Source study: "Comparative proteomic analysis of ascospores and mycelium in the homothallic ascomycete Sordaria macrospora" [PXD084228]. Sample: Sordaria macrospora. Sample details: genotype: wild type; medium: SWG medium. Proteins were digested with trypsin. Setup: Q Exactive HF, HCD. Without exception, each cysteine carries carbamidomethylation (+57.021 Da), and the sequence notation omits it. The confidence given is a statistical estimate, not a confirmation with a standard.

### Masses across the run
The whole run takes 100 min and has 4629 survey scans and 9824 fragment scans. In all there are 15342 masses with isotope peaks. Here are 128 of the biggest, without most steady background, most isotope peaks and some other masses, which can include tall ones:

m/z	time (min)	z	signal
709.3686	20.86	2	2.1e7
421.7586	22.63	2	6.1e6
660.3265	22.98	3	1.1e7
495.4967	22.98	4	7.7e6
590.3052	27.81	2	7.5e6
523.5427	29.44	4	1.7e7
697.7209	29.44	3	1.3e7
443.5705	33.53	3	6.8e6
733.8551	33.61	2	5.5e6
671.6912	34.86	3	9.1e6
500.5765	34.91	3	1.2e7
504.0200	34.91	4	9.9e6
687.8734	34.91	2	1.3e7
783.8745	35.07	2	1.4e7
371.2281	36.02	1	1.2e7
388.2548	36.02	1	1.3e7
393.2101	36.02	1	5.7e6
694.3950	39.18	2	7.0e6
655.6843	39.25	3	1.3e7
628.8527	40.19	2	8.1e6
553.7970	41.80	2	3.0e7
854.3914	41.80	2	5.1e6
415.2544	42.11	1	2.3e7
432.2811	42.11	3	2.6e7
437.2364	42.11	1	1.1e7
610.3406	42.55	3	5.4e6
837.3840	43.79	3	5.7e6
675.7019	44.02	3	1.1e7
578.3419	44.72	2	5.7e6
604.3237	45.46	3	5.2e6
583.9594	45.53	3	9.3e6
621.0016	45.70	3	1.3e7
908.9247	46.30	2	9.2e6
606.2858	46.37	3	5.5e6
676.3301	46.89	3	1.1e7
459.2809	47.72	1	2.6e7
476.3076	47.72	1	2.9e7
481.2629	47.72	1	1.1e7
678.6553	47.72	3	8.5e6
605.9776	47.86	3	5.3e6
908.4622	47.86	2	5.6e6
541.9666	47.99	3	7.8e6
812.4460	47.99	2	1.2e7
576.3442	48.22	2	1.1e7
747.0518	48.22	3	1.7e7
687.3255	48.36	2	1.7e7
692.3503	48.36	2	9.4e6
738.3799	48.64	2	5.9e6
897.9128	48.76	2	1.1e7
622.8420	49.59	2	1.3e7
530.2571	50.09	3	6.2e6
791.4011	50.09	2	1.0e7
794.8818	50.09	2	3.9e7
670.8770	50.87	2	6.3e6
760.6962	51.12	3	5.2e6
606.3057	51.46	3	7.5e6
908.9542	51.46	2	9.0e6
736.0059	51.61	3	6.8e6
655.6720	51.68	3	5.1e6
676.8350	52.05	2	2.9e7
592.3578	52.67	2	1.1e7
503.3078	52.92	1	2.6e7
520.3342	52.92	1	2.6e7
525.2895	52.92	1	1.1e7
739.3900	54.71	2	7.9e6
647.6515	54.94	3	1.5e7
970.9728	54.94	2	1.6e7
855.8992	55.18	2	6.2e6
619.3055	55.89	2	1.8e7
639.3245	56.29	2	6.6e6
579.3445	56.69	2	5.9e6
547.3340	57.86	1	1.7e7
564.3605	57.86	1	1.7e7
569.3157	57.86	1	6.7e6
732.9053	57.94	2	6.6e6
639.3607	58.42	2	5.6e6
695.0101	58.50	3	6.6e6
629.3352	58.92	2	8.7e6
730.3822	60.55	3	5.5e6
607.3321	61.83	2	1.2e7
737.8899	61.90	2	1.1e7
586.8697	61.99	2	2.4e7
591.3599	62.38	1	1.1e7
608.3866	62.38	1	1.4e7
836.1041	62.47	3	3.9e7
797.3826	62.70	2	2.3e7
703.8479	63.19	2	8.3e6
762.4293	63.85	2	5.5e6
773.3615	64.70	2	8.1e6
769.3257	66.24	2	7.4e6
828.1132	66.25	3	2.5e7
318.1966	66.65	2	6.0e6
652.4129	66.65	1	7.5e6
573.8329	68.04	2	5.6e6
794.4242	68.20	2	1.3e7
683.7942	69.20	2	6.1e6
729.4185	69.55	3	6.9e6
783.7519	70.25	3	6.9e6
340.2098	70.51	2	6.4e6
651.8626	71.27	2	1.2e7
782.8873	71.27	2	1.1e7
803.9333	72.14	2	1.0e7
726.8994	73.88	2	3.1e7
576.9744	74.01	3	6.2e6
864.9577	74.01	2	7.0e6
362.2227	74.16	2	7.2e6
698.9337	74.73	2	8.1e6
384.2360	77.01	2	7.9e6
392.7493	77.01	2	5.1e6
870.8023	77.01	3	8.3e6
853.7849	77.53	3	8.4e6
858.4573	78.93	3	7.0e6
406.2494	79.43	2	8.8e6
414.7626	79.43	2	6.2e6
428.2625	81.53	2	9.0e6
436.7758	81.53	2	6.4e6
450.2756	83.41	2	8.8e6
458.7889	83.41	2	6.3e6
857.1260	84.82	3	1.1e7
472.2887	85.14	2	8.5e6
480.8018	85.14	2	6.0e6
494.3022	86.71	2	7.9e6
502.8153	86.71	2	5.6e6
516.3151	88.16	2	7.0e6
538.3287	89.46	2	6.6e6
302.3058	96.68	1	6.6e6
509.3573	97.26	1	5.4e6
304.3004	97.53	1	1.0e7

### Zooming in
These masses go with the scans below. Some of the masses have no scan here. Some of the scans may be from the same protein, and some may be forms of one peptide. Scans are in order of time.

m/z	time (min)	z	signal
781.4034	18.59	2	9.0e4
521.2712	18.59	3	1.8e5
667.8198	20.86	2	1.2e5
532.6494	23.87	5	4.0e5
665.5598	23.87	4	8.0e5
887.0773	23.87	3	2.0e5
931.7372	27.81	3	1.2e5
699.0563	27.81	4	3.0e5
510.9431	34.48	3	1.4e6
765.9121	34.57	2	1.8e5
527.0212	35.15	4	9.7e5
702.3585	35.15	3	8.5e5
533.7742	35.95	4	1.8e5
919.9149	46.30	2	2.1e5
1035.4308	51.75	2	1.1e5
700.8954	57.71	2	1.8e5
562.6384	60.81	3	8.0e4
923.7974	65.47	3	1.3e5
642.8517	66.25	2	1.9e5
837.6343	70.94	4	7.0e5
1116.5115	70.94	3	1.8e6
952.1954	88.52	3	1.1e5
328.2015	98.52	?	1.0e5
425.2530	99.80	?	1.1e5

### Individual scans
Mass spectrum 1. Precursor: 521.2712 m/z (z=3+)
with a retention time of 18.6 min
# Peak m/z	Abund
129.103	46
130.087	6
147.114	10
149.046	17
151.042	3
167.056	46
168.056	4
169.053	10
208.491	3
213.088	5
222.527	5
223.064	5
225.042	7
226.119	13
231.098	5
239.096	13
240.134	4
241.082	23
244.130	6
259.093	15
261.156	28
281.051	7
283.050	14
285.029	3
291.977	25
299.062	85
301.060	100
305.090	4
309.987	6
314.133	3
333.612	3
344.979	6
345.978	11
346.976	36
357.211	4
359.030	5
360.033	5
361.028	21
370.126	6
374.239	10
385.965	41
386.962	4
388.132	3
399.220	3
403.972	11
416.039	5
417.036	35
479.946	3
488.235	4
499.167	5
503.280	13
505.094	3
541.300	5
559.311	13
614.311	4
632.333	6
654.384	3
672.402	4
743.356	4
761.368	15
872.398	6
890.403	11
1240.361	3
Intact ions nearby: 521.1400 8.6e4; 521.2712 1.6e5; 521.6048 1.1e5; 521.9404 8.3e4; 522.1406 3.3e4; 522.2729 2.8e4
Explained peaks: 147.114 [y1 +K], 261.156 [y2 +N], 374.239 [y3 +L], 503.280 [y4 +E], 632.333 [y5 +E], 761.368 [y6 +E], 890.403 [y7 +E], 357.211 [b3 +VKE], 559.311 [b5 +TT], 672.402 [b6 +I], 129.103 [y1-H2O], 130.087 [y1-NH3], 244.130 [y2-NH3], 614.311 [y5-H2O], 743.356 [y6-H2O], 872.398 [y7-H2O], 541.300 [b5-H2O], 654.384 [b6-H2O]
Putative IDs:
#1 VKETTIEEEELNK, probability 99%

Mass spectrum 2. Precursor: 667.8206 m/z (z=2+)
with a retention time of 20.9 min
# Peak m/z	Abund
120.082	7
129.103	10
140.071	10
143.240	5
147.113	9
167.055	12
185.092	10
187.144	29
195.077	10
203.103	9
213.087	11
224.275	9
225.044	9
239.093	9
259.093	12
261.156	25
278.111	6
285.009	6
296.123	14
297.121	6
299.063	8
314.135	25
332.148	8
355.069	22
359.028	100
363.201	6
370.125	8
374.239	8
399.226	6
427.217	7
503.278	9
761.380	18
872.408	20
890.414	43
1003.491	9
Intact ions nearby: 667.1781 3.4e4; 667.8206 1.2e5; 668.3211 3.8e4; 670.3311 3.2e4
Compared with scan 1, the neutral mass is about 227.17 Da lighter. Shared peaks include scan 1's y1, y2, y3, y4, y6 and y7. Moved by the same mass: scan 1's b5 to 332.148 (b3 here).
Explained peaks: 147.113 [y1 +K], 261.156 [y2 +N], 374.239 [y3 +L], 503.278 [y4 +E], 761.380 [y6 +EE], 890.414 [y7 +E], 1003.491 [y8 +I], 332.148 [b3 +ETT], 129.103 [y1-H2O], 872.408 [y7-H2O], 213.087 [b2-H2O], 314.135 [b3-H2O], 427.217 [b4-H2O], 203.103 [a2]
Putative IDs:
#1 ETTIEEEELNK, probability 99%

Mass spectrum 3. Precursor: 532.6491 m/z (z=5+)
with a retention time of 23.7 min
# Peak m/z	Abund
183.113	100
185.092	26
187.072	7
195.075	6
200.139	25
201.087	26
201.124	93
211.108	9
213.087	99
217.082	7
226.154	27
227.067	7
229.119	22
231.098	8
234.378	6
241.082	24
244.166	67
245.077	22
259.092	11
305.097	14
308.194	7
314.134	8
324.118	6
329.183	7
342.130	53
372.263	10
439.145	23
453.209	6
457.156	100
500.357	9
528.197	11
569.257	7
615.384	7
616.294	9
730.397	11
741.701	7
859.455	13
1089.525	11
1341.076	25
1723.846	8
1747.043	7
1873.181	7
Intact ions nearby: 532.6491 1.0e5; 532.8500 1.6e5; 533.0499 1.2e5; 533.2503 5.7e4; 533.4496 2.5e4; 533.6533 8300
Explained peaks: 244.166 [y2 +PK], 372.263 [y3 +K], 500.357 [y4 +K], 615.384 [y5 +D], 308.194 [y5^2], 859.455 [y7 +ED], 229.119 [b2 +EV], 226.154 [y2-H2O], 211.108 [b2-H2O], 201.124 [a2], 324.118 [int PDE-H2O], 329.183 [int EAK], 342.130 [int PDE], 457.156 [int PDED], 528.197 [int PDEDA]
Putative IDs:
#1 EVPDEDAEEEAKEVTEEDDKKPK, probability 90%

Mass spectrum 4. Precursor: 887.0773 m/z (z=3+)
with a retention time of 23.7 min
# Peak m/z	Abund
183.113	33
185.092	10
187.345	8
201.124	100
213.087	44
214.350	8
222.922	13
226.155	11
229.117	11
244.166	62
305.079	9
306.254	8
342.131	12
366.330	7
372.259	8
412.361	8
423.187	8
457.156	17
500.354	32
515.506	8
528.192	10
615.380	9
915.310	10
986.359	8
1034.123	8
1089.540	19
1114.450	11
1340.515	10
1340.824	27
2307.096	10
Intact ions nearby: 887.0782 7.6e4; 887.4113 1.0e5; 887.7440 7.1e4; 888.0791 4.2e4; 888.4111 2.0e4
The same neutral mass as scan 3, in a different charge state and at about the same time. Recurring here: that scan's b2, y2, y3, y4 and y5.
Explained peaks: 244.166 [y2 +PK], 372.259 [y3 +K], 500.354 [y4 +K], 615.380 [y5 +D], 1089.540 [y9], 229.117 [b2 +EV], 226.155 [y2-H2O], 423.187 [b4-H2O], 201.124 [a2], 185.092 [int PD-CO], 213.087 [int PD], 342.131 [int PDE], 457.156 [int PDED], 528.192 [int PDEDA]
Putative IDs:
#1 EVPDEDAEEEAKEVTEEDDKKPK, probability 90%

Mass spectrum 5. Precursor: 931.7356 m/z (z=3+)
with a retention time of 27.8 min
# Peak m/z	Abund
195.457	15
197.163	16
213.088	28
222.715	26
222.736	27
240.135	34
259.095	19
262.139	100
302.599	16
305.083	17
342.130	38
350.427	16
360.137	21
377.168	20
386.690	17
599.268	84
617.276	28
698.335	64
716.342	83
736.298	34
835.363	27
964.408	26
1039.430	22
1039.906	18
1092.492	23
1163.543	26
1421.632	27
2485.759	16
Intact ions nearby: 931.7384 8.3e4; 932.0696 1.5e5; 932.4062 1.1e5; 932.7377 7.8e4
Explained peaks: 262.139 [y2 +DK], 377.168 [y3 +D], 736.298 [y6 +TEE], 835.363 [y7 +V], 964.408 [y8 +E], 1092.492 [y9 +K], 1163.543 [y10 +A], 1421.632 [y12 +EE], 1039.430 [y18^2], 360.137 [b3 +ETE], 617.276 [b5 +KE], 716.342 [b6 +V], 213.088 [b2-H2O], 342.130 [b3-H2O], 599.268 [b5-H2O], 698.335 [b6-H2O]
Putative IDs:
#1 ETEKEVPDEDAEEEAKEVTEEDDK, probability 90%

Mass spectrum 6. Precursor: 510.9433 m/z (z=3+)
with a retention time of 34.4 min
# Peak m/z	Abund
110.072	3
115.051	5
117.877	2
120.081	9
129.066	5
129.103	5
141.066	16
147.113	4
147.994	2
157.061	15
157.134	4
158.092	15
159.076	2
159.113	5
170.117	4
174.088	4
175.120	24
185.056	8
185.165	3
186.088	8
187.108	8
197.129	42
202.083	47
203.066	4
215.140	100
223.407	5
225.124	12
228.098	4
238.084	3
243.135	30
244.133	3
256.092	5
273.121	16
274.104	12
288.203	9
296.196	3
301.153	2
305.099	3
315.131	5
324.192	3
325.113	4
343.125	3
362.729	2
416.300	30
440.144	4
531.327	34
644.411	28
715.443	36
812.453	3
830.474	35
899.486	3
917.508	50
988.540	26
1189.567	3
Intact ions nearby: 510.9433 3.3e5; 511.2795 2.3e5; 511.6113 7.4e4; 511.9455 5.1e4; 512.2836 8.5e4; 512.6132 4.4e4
Explained peaks: 175.120 [y1 +R], 288.203 [y2 +I], 416.300 [y3 +K], 531.327 [y4 +D], 644.411 [y5 +L], 715.443 [y6 +A], 830.474 [y7 +D], 917.508 [y8 +S], 988.540 [y9 +A], 243.135 [b2 +EL], 158.092 [y1-NH3], 225.124 [b2-H2O], 324.192 [b3-H2O], 215.140 [a2], 141.066 [int AS-H2O], 159.076 [int AS], 159.113 [int VS-CO], 174.088 [int SN-CO], 185.056 [int SD-H2O], 186.088 [int NA], 187.108 [int VS], 202.083 [int SN], 203.066 [int SD], 256.092 [int ASD-H2O], 273.121 [int SNA], 274.104 [int ASD], 301.153 [int VSN]
Putative IDs:
#1 ELVSNASDALDKIR, probability 99%

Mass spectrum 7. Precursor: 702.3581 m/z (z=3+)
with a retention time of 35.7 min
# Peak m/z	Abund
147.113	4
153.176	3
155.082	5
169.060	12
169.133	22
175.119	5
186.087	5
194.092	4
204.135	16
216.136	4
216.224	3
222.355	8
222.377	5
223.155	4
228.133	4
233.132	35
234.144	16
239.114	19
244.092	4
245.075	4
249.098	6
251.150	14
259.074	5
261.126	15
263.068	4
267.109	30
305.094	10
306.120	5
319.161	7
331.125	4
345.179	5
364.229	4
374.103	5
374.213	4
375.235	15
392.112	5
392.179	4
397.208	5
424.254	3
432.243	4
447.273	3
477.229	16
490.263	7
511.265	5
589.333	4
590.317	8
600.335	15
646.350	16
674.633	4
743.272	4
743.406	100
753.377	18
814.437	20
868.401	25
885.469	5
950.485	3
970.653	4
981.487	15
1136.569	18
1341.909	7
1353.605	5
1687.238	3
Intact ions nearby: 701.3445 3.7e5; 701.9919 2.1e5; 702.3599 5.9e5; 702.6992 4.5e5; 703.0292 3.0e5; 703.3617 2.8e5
Explained peaks: 147.113 [y1 +K], 234.144 [y2 +S], 477.229 [y4 +NE], 239.114 [y4^2], 590.317 [y5 +L], 753.377 [y6 +Y], 868.401 [y7 +D], 981.487 [y8 +L], 1353.605 [y11 +DEQ], 261.126 [b2 +M(ox)I], 374.213 [b3 +L], 511.265 [b4 +H], 216.136 [y2-H2O], 345.179 [y3-H2O], 447.273 [b4-CH4SO], 233.132 [a2], 331.125 [int NES], 392.179 [int LDY]
Putative IDs:
#1 M(ox)ILHLKDEQLDYLNESK, probability 99%

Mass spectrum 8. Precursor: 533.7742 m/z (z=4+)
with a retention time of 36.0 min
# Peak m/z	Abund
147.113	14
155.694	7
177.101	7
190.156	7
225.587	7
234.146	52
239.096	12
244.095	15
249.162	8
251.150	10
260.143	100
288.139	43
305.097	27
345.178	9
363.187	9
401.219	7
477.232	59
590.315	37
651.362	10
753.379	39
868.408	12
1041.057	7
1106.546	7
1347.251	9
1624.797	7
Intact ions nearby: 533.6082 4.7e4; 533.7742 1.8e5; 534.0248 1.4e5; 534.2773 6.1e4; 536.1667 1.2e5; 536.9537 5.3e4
Compared with scan 7, the neutral mass is about 27.02 Da heavier. The peaks in common include scan 7's y1, y2, y4, y5, y6 and y7. Shifted by that mass: that scan's b2 to 288.139, b3 to 401.219.
Explained peaks: 147.113 [y1 +K], 234.146 [y2 +S], 363.187 [y3 +E], 477.232 [y4 +N], 590.315 [y5 +L], 753.379 [y6 +Y], 868.408 [y7 +D], 288.139 [b2 +(carb)-MI], 401.219 [b3 +L], 651.362 [b5 +HL], 345.178 [y3-H2O], 260.143 [a2], 244.095 [int NE], 251.150 [int LH]
Putative IDs:
#1 (carb)-MILHLKDEQLDYLNESK, probability 90%

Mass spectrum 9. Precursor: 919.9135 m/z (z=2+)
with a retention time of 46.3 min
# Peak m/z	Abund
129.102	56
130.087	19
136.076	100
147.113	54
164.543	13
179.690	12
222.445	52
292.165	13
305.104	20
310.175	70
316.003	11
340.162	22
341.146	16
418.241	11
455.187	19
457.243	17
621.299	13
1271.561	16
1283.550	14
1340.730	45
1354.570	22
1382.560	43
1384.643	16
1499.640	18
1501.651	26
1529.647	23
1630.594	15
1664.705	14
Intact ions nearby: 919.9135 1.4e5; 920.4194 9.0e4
Explained peaks: 147.113 [y1 +K], 310.175 [y2 +Y], 457.243 [y3 +F], 1271.561 [y10], 1384.643 [y11 +I], 340.162 [b3 +NPQ], 455.187 [b4 +D], 1382.560 [b12], 1529.647 [b13 +F], 129.102 [y1-H2O], 130.087 [y1-NH3], 292.165 [y2-H2O], 1501.651 [a13], 341.146 [int PQD], 136.076 [imm(Y)]
Putative IDs:
#1 NPQDITQEEYAAFYK with a sodium ion in place of a proton (+21.982 Da); the site is not settled, probability 40%

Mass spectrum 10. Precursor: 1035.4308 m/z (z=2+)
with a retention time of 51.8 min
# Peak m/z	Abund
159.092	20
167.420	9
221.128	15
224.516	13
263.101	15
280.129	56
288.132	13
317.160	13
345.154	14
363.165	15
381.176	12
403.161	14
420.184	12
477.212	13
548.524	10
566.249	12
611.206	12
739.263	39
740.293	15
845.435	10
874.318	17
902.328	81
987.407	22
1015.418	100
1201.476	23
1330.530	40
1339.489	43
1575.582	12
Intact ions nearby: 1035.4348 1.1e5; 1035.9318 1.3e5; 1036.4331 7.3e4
Explained peaks: 280.129 [y2 +FN], 381.176 [y3 +T], 566.249 [y6 +AGG], 611.206 [b5], 739.263 [b6 +Q], 902.328 [b7 +Y], 1015.418 [b8 +I], 1201.476 [b9 +W], 1330.530 [b10 +E], 263.101 [y2-NH3], 363.165 [y3-H2O], 420.184 [y4-H2O], 477.212 [y5-H2O], 403.161 [int WES], 159.092 [imm(W)]
Putative IDs:
#1 HNDDEQYIWESSAGGTFN, probability 99%

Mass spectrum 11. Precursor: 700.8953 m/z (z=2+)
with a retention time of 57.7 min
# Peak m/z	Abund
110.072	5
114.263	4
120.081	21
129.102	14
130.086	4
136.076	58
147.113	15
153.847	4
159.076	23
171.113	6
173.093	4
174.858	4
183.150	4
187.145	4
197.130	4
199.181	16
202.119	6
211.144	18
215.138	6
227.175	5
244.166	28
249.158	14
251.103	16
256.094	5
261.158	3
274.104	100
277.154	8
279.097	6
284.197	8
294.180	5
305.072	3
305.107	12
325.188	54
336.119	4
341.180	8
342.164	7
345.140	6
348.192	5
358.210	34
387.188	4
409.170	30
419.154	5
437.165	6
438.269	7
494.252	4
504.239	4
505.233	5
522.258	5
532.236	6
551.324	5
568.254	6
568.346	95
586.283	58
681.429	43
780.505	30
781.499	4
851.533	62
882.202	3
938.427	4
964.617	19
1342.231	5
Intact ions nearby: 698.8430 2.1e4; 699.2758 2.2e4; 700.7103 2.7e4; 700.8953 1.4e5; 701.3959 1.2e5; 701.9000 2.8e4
Explained peaks: 147.113 [y1 +K], 244.166 [y2 +P], 358.210 [y3 +N], 568.346 [y5 +PI], 681.429 [y6 +L], 780.505 [y7 +V], 851.533 [y8 +A], 964.617 [y9 +L], 159.076 [b2 +TG], 274.104 [b3 +D], 437.165 [b4 +Y], 129.102 [y1-H2O], 130.086 [y1-NH3], 341.180 [y3-NH3], 551.324 [y5-NH3], 256.094 [b3-H2O], 419.154 [b4-H2O], 532.236 [b5-H2O], 409.170 [a4], 171.113 [int AV], 183.150 [int LP-CO], 211.144 [int LP], 249.158 [int YL-CO], 251.103 [int DY-CO], 277.154 [int YL], 279.097 [int DY], 284.197 [int LAV], 325.188 [int PIN], 336.119 [int GDY], 348.192 [int YLA], 438.269 [int LPIN], 136.076 [imm(Y)]
Putative IDs:
#1 TGDYLAVLPINPK, probability 99%

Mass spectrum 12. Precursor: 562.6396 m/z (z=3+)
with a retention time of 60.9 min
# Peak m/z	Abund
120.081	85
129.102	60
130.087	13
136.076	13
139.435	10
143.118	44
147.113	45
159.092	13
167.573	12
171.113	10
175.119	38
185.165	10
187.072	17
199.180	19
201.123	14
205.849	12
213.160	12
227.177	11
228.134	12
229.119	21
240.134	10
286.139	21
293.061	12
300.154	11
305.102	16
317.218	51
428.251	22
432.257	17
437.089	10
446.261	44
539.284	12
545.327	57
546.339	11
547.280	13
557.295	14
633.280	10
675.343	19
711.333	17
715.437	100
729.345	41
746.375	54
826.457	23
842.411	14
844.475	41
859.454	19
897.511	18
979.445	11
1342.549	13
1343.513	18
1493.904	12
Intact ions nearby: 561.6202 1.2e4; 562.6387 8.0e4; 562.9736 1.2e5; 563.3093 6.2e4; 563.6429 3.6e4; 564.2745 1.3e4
Explained peaks: 147.113 [y1 +K], 317.218 [y3 +GL], 446.261 [y4 +E], 545.327 [y5 +V], 715.437 [y7 +GL], 844.475 [y8 +E], 557.295 [b5], 729.345 [b7 +DG], 842.411 [b8 +L], 129.102 [y1-H2O], 130.087 [y1-NH3], 428.251 [y4-H2O], 826.457 [y8-H2O], 240.134 [b2-H2O], 539.284 [b5-H2O], 711.333 [b7-H2O], 143.118 [int GL-CO], 171.113 [int GL], 185.165 [int LV-CO], 187.072 [int GE], 201.123 [int LD-CO], 213.160 [int LV], 229.119 [int LD], 286.139 [int LDG], 300.154 [int GEL]
Putative IDs:
#1 EKGELDGLEGLVEGLK, probability 99%

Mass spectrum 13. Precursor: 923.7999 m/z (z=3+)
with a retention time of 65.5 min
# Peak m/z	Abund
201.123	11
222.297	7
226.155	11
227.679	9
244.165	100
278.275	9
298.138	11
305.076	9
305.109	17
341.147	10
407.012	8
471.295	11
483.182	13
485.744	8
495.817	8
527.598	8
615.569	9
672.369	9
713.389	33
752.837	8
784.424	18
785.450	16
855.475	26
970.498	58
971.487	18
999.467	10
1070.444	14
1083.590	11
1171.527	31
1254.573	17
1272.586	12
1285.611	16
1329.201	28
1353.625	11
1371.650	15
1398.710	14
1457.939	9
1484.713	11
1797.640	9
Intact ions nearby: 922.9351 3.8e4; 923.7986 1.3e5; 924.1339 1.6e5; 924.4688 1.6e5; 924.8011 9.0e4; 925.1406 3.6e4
Explained peaks: 244.165 [y2 +PK], 471.295 [y4 +NL], 713.389 [y6 +NQ], 784.424 [y7 +A], 855.475 [y8 +A], 970.498 [y9 +D], 485.744 [y9^2], 1083.590 [y10 +L], 1398.710 [y13 +LDS], 999.467 [b10], 1171.527 [b12 +TA], 1272.586 [b13 +T], 1371.650 [b14 +V], 1484.713 [b15 +L], 226.155 [y2-H2O], 1254.573 [b13-H2O], 1353.625 [b14-H2O], 201.123 [int TV]
Putative IDs:
#1 LASDAEAHGFTATVLDSLDAANQNLPK, probability 90%

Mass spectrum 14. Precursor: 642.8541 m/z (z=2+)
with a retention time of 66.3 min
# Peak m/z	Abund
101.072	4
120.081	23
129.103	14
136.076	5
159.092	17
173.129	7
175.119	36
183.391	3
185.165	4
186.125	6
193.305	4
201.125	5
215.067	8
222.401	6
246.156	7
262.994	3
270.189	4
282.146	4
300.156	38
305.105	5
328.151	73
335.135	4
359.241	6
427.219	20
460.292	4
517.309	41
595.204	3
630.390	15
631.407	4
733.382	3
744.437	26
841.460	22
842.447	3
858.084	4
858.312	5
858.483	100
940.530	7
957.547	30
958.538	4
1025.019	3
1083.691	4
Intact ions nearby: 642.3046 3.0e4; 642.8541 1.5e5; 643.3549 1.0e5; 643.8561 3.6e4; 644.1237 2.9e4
Explained peaks: 175.119 [y1 +R], 246.156 [y2 +A], 359.241 [y3 +I], 460.292 [y4 +T], 517.309 [y5 +G], 630.390 [y6 +L], 744.437 [y7 +N], 858.483 [y8 +N], 957.547 [y9 +V], 215.067 [b2 +(fo)-AD], 328.151 [b3 +L], 427.219 [b4 +V], 841.460 [y8-NH3], 940.530 [y9-NH3], 300.156 [a3]
Putative IDs:
#1 (fo)-ADLVNNLGTIAR, probability 90%

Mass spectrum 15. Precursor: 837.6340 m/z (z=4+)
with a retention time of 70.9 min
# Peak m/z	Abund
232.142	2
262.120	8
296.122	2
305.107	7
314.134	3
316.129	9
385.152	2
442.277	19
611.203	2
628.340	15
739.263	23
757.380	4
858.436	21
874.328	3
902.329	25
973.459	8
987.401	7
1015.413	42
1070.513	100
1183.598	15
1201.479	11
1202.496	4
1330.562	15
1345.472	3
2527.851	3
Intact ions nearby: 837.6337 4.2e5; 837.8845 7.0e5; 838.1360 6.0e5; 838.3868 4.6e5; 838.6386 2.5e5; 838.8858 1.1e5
Compared with scan 10, this peptide measures about 1277.66 Da heavier. Shared peaks include scan 10's b5, b6, b7, b8 and b9.
Explained peaks: 232.142 [y2 +GR], 442.277 [y4 +PL], 628.340 [y6 +GE], 757.380 [y7 +E], 858.436 [y8 +T], 973.459 [y9 +D], 1070.513 [y10 +P], 1183.598 [y11 +I], 611.203 [b5], 739.263 [b6 +Q], 902.329 [b7 +Y], 1015.413 [b8 +I], 1201.479 [b9 +W], 874.328 [a7], 262.120 [int FN], 296.122 [int PDT-H2O], 314.134 [int PDT], 316.129 [int WE]
Putative IDs:
#1 HNDDEQYIWESSAGGTFNIIPDTEGEPLGR, probability 90%

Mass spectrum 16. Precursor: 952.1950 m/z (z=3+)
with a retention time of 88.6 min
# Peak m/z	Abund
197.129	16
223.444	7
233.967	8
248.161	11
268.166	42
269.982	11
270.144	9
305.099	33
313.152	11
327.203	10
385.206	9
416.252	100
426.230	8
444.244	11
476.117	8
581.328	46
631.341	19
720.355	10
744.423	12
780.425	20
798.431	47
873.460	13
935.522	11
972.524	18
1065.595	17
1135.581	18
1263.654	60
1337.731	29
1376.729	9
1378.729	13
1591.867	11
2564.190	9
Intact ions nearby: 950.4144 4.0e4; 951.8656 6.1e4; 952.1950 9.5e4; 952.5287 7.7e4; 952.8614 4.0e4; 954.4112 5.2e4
Explained peaks: 248.161 [y2 +TK], 416.252 [y4 +PA], 631.341 [y6 +SQ], 744.423 [y7 +L], 873.460 [y8 +E], 972.524 [y9 +V], 1135.581 [y10 +Y], 1263.654 [y12 +GA], 1376.729 [y13 +L], 444.244 [b4], 798.431 [b8], 1065.595 [b11 +PVA], 313.152 [b3-H2O], 426.230 [b4-H2O], 780.425 [b8-H2O], 197.129 [int VP], 268.166 [int PVA], 270.144 [int PAT], 385.206 [int AVVD], 581.328 [int PVAVVD]
Putative IDs:
#1 QTTLPTGVPVAVVDVLGAYVELSQPATK selected as M+1, probability 90%

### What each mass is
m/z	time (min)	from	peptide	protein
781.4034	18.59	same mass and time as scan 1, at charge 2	VKETTIEEEELNK	Histidine kinase/HSP90-like ATPase domain-containing protein (A0A8S8ZWW4)
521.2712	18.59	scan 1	VKETTIEEEELNK	Histidine kinase/HSP90-like ATPase domain-containing protein (A0A8S8ZWW4)
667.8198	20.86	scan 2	ETTIEEEELNK	Histidine kinase/HSP90-like ATPase domain-containing protein (A0A8S8ZWW4)
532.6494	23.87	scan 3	EVPDEDAEEEAKEVTEEDDKKPK	Histidine kinase/HSP90-like ATPase domain-containing protein (A0A8S8ZWW4)
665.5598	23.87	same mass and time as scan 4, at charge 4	EVPDEDAEEEAKEVTEEDDKKPK	Histidine kinase/HSP90-like ATPase domain-containing protein (A0A8S8ZWW4)
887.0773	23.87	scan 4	EVPDEDAEEEAKEVTEEDDKKPK	Histidine kinase/HSP90-like ATPase domain-containing protein (A0A8S8ZWW4)
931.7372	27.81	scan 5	ETEKEVPDEDAEEEAKEVTEEDDK	Histidine kinase/HSP90-like ATPase domain-containing protein (A0A8S8ZWW4)
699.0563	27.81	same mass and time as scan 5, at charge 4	ETEKEVPDEDAEEEAKEVTEEDDK	Histidine kinase/HSP90-like ATPase domain-containing protein (A0A8S8ZWW4)
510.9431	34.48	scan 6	ELVSNASDALDKIR	Histidine kinase/HSP90-like ATPase domain-containing protein (A0A8S8ZWW4)
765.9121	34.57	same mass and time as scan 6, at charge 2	ELVSNASDALDKIR	Histidine kinase/HSP90-like ATPase domain-containing protein (A0A8S8ZWW4)
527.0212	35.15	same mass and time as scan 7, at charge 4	M(ox)ILHLKDEQLDYLNESK	Histidine kinase/HSP90-like ATPase domain-containing protein (A0A8S8ZWW4)
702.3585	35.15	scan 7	M(ox)ILHLKDEQLDYLNESK	Histidine kinase/HSP90-like ATPase domain-containing protein (A0A8S8ZWW4)
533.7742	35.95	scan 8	(carb)-MILHLKDEQLDYLNESK	Histidine kinase/HSP90-like ATPase domain-containing protein (A0A8S8ZWW4)
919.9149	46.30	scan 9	NPQDITQEEYAAFYK plus a sodium ion in place of a proton (+21.982 Da), site not determined (only a guess)	Histidine kinase/HSP90-like ATPase domain-containing protein (A0A8S8ZWW4), if the peptide is right
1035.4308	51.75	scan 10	HNDDEQYIWESSAGGTFN	Histidine kinase/HSP90-like ATPase domain-containing protein (A0A8S8ZWW4)
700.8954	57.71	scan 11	TGDYLAVLPINPK	Bifunctional cytochrome P450/NADPH--P450 reductase (A0A8S8ZDS1)
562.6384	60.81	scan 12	EKGELDGLEGLVEGLK	Bifunctional cytochrome P450/NADPH--P450 reductase (A0A8S8ZDS1)
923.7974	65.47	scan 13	LASDAEAHGFTATVLDSLDAANQNLPK	Bifunctional cytochrome P450/NADPH--P450 reductase (A0A8S8ZDS1)
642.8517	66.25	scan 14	(fo)-ADLVNNLGTIAR	Histidine kinase/HSP90-like ATPase domain-containing protein (A0A8S8ZWW4)
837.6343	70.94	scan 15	HNDDEQYIWESSAGGTFNIIPDTEGEPLGR	Histidine kinase/HSP90-like ATPase domain-containing protein (A0A8S8ZWW4)
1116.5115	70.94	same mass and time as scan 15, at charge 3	HNDDEQYIWESSAGGTFNIIPDTEGEPLGR	Histidine kinase/HSP90-like ATPase domain-containing protein (A0A8S8ZWW4)
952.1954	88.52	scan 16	QTTLPTGVPVAVVDVLGAYVELSQPATK selected as M+1	Bifunctional cytochrome P450/NADPH--P450 reductase (A0A8S8ZDS1)
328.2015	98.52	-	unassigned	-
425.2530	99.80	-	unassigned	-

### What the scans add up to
- Scans 1, 2, 3, 4, 5, 6, 7, 8, 10, 14 and 15: 9 peptides of Histidine kinase/HSP90-like ATPase domain-containing protein (SMACR_04445, A0A8S8ZWW4). These scans cover residues 34-47, 88-99, 141-170, 174-190, 213-239 and 259-271 of its 708 residues. Scan 9 may belong here too.
- Scans 11, 12, 13 and 16: 4 peptides of Bifunctional cytochrome P450/NADPH--P450 reductase (SMACR_07143, A0A8S8ZDS1). These scans cover residues 522-548, 722-734, 759-786 and 1060-1075 of its 1109 residues.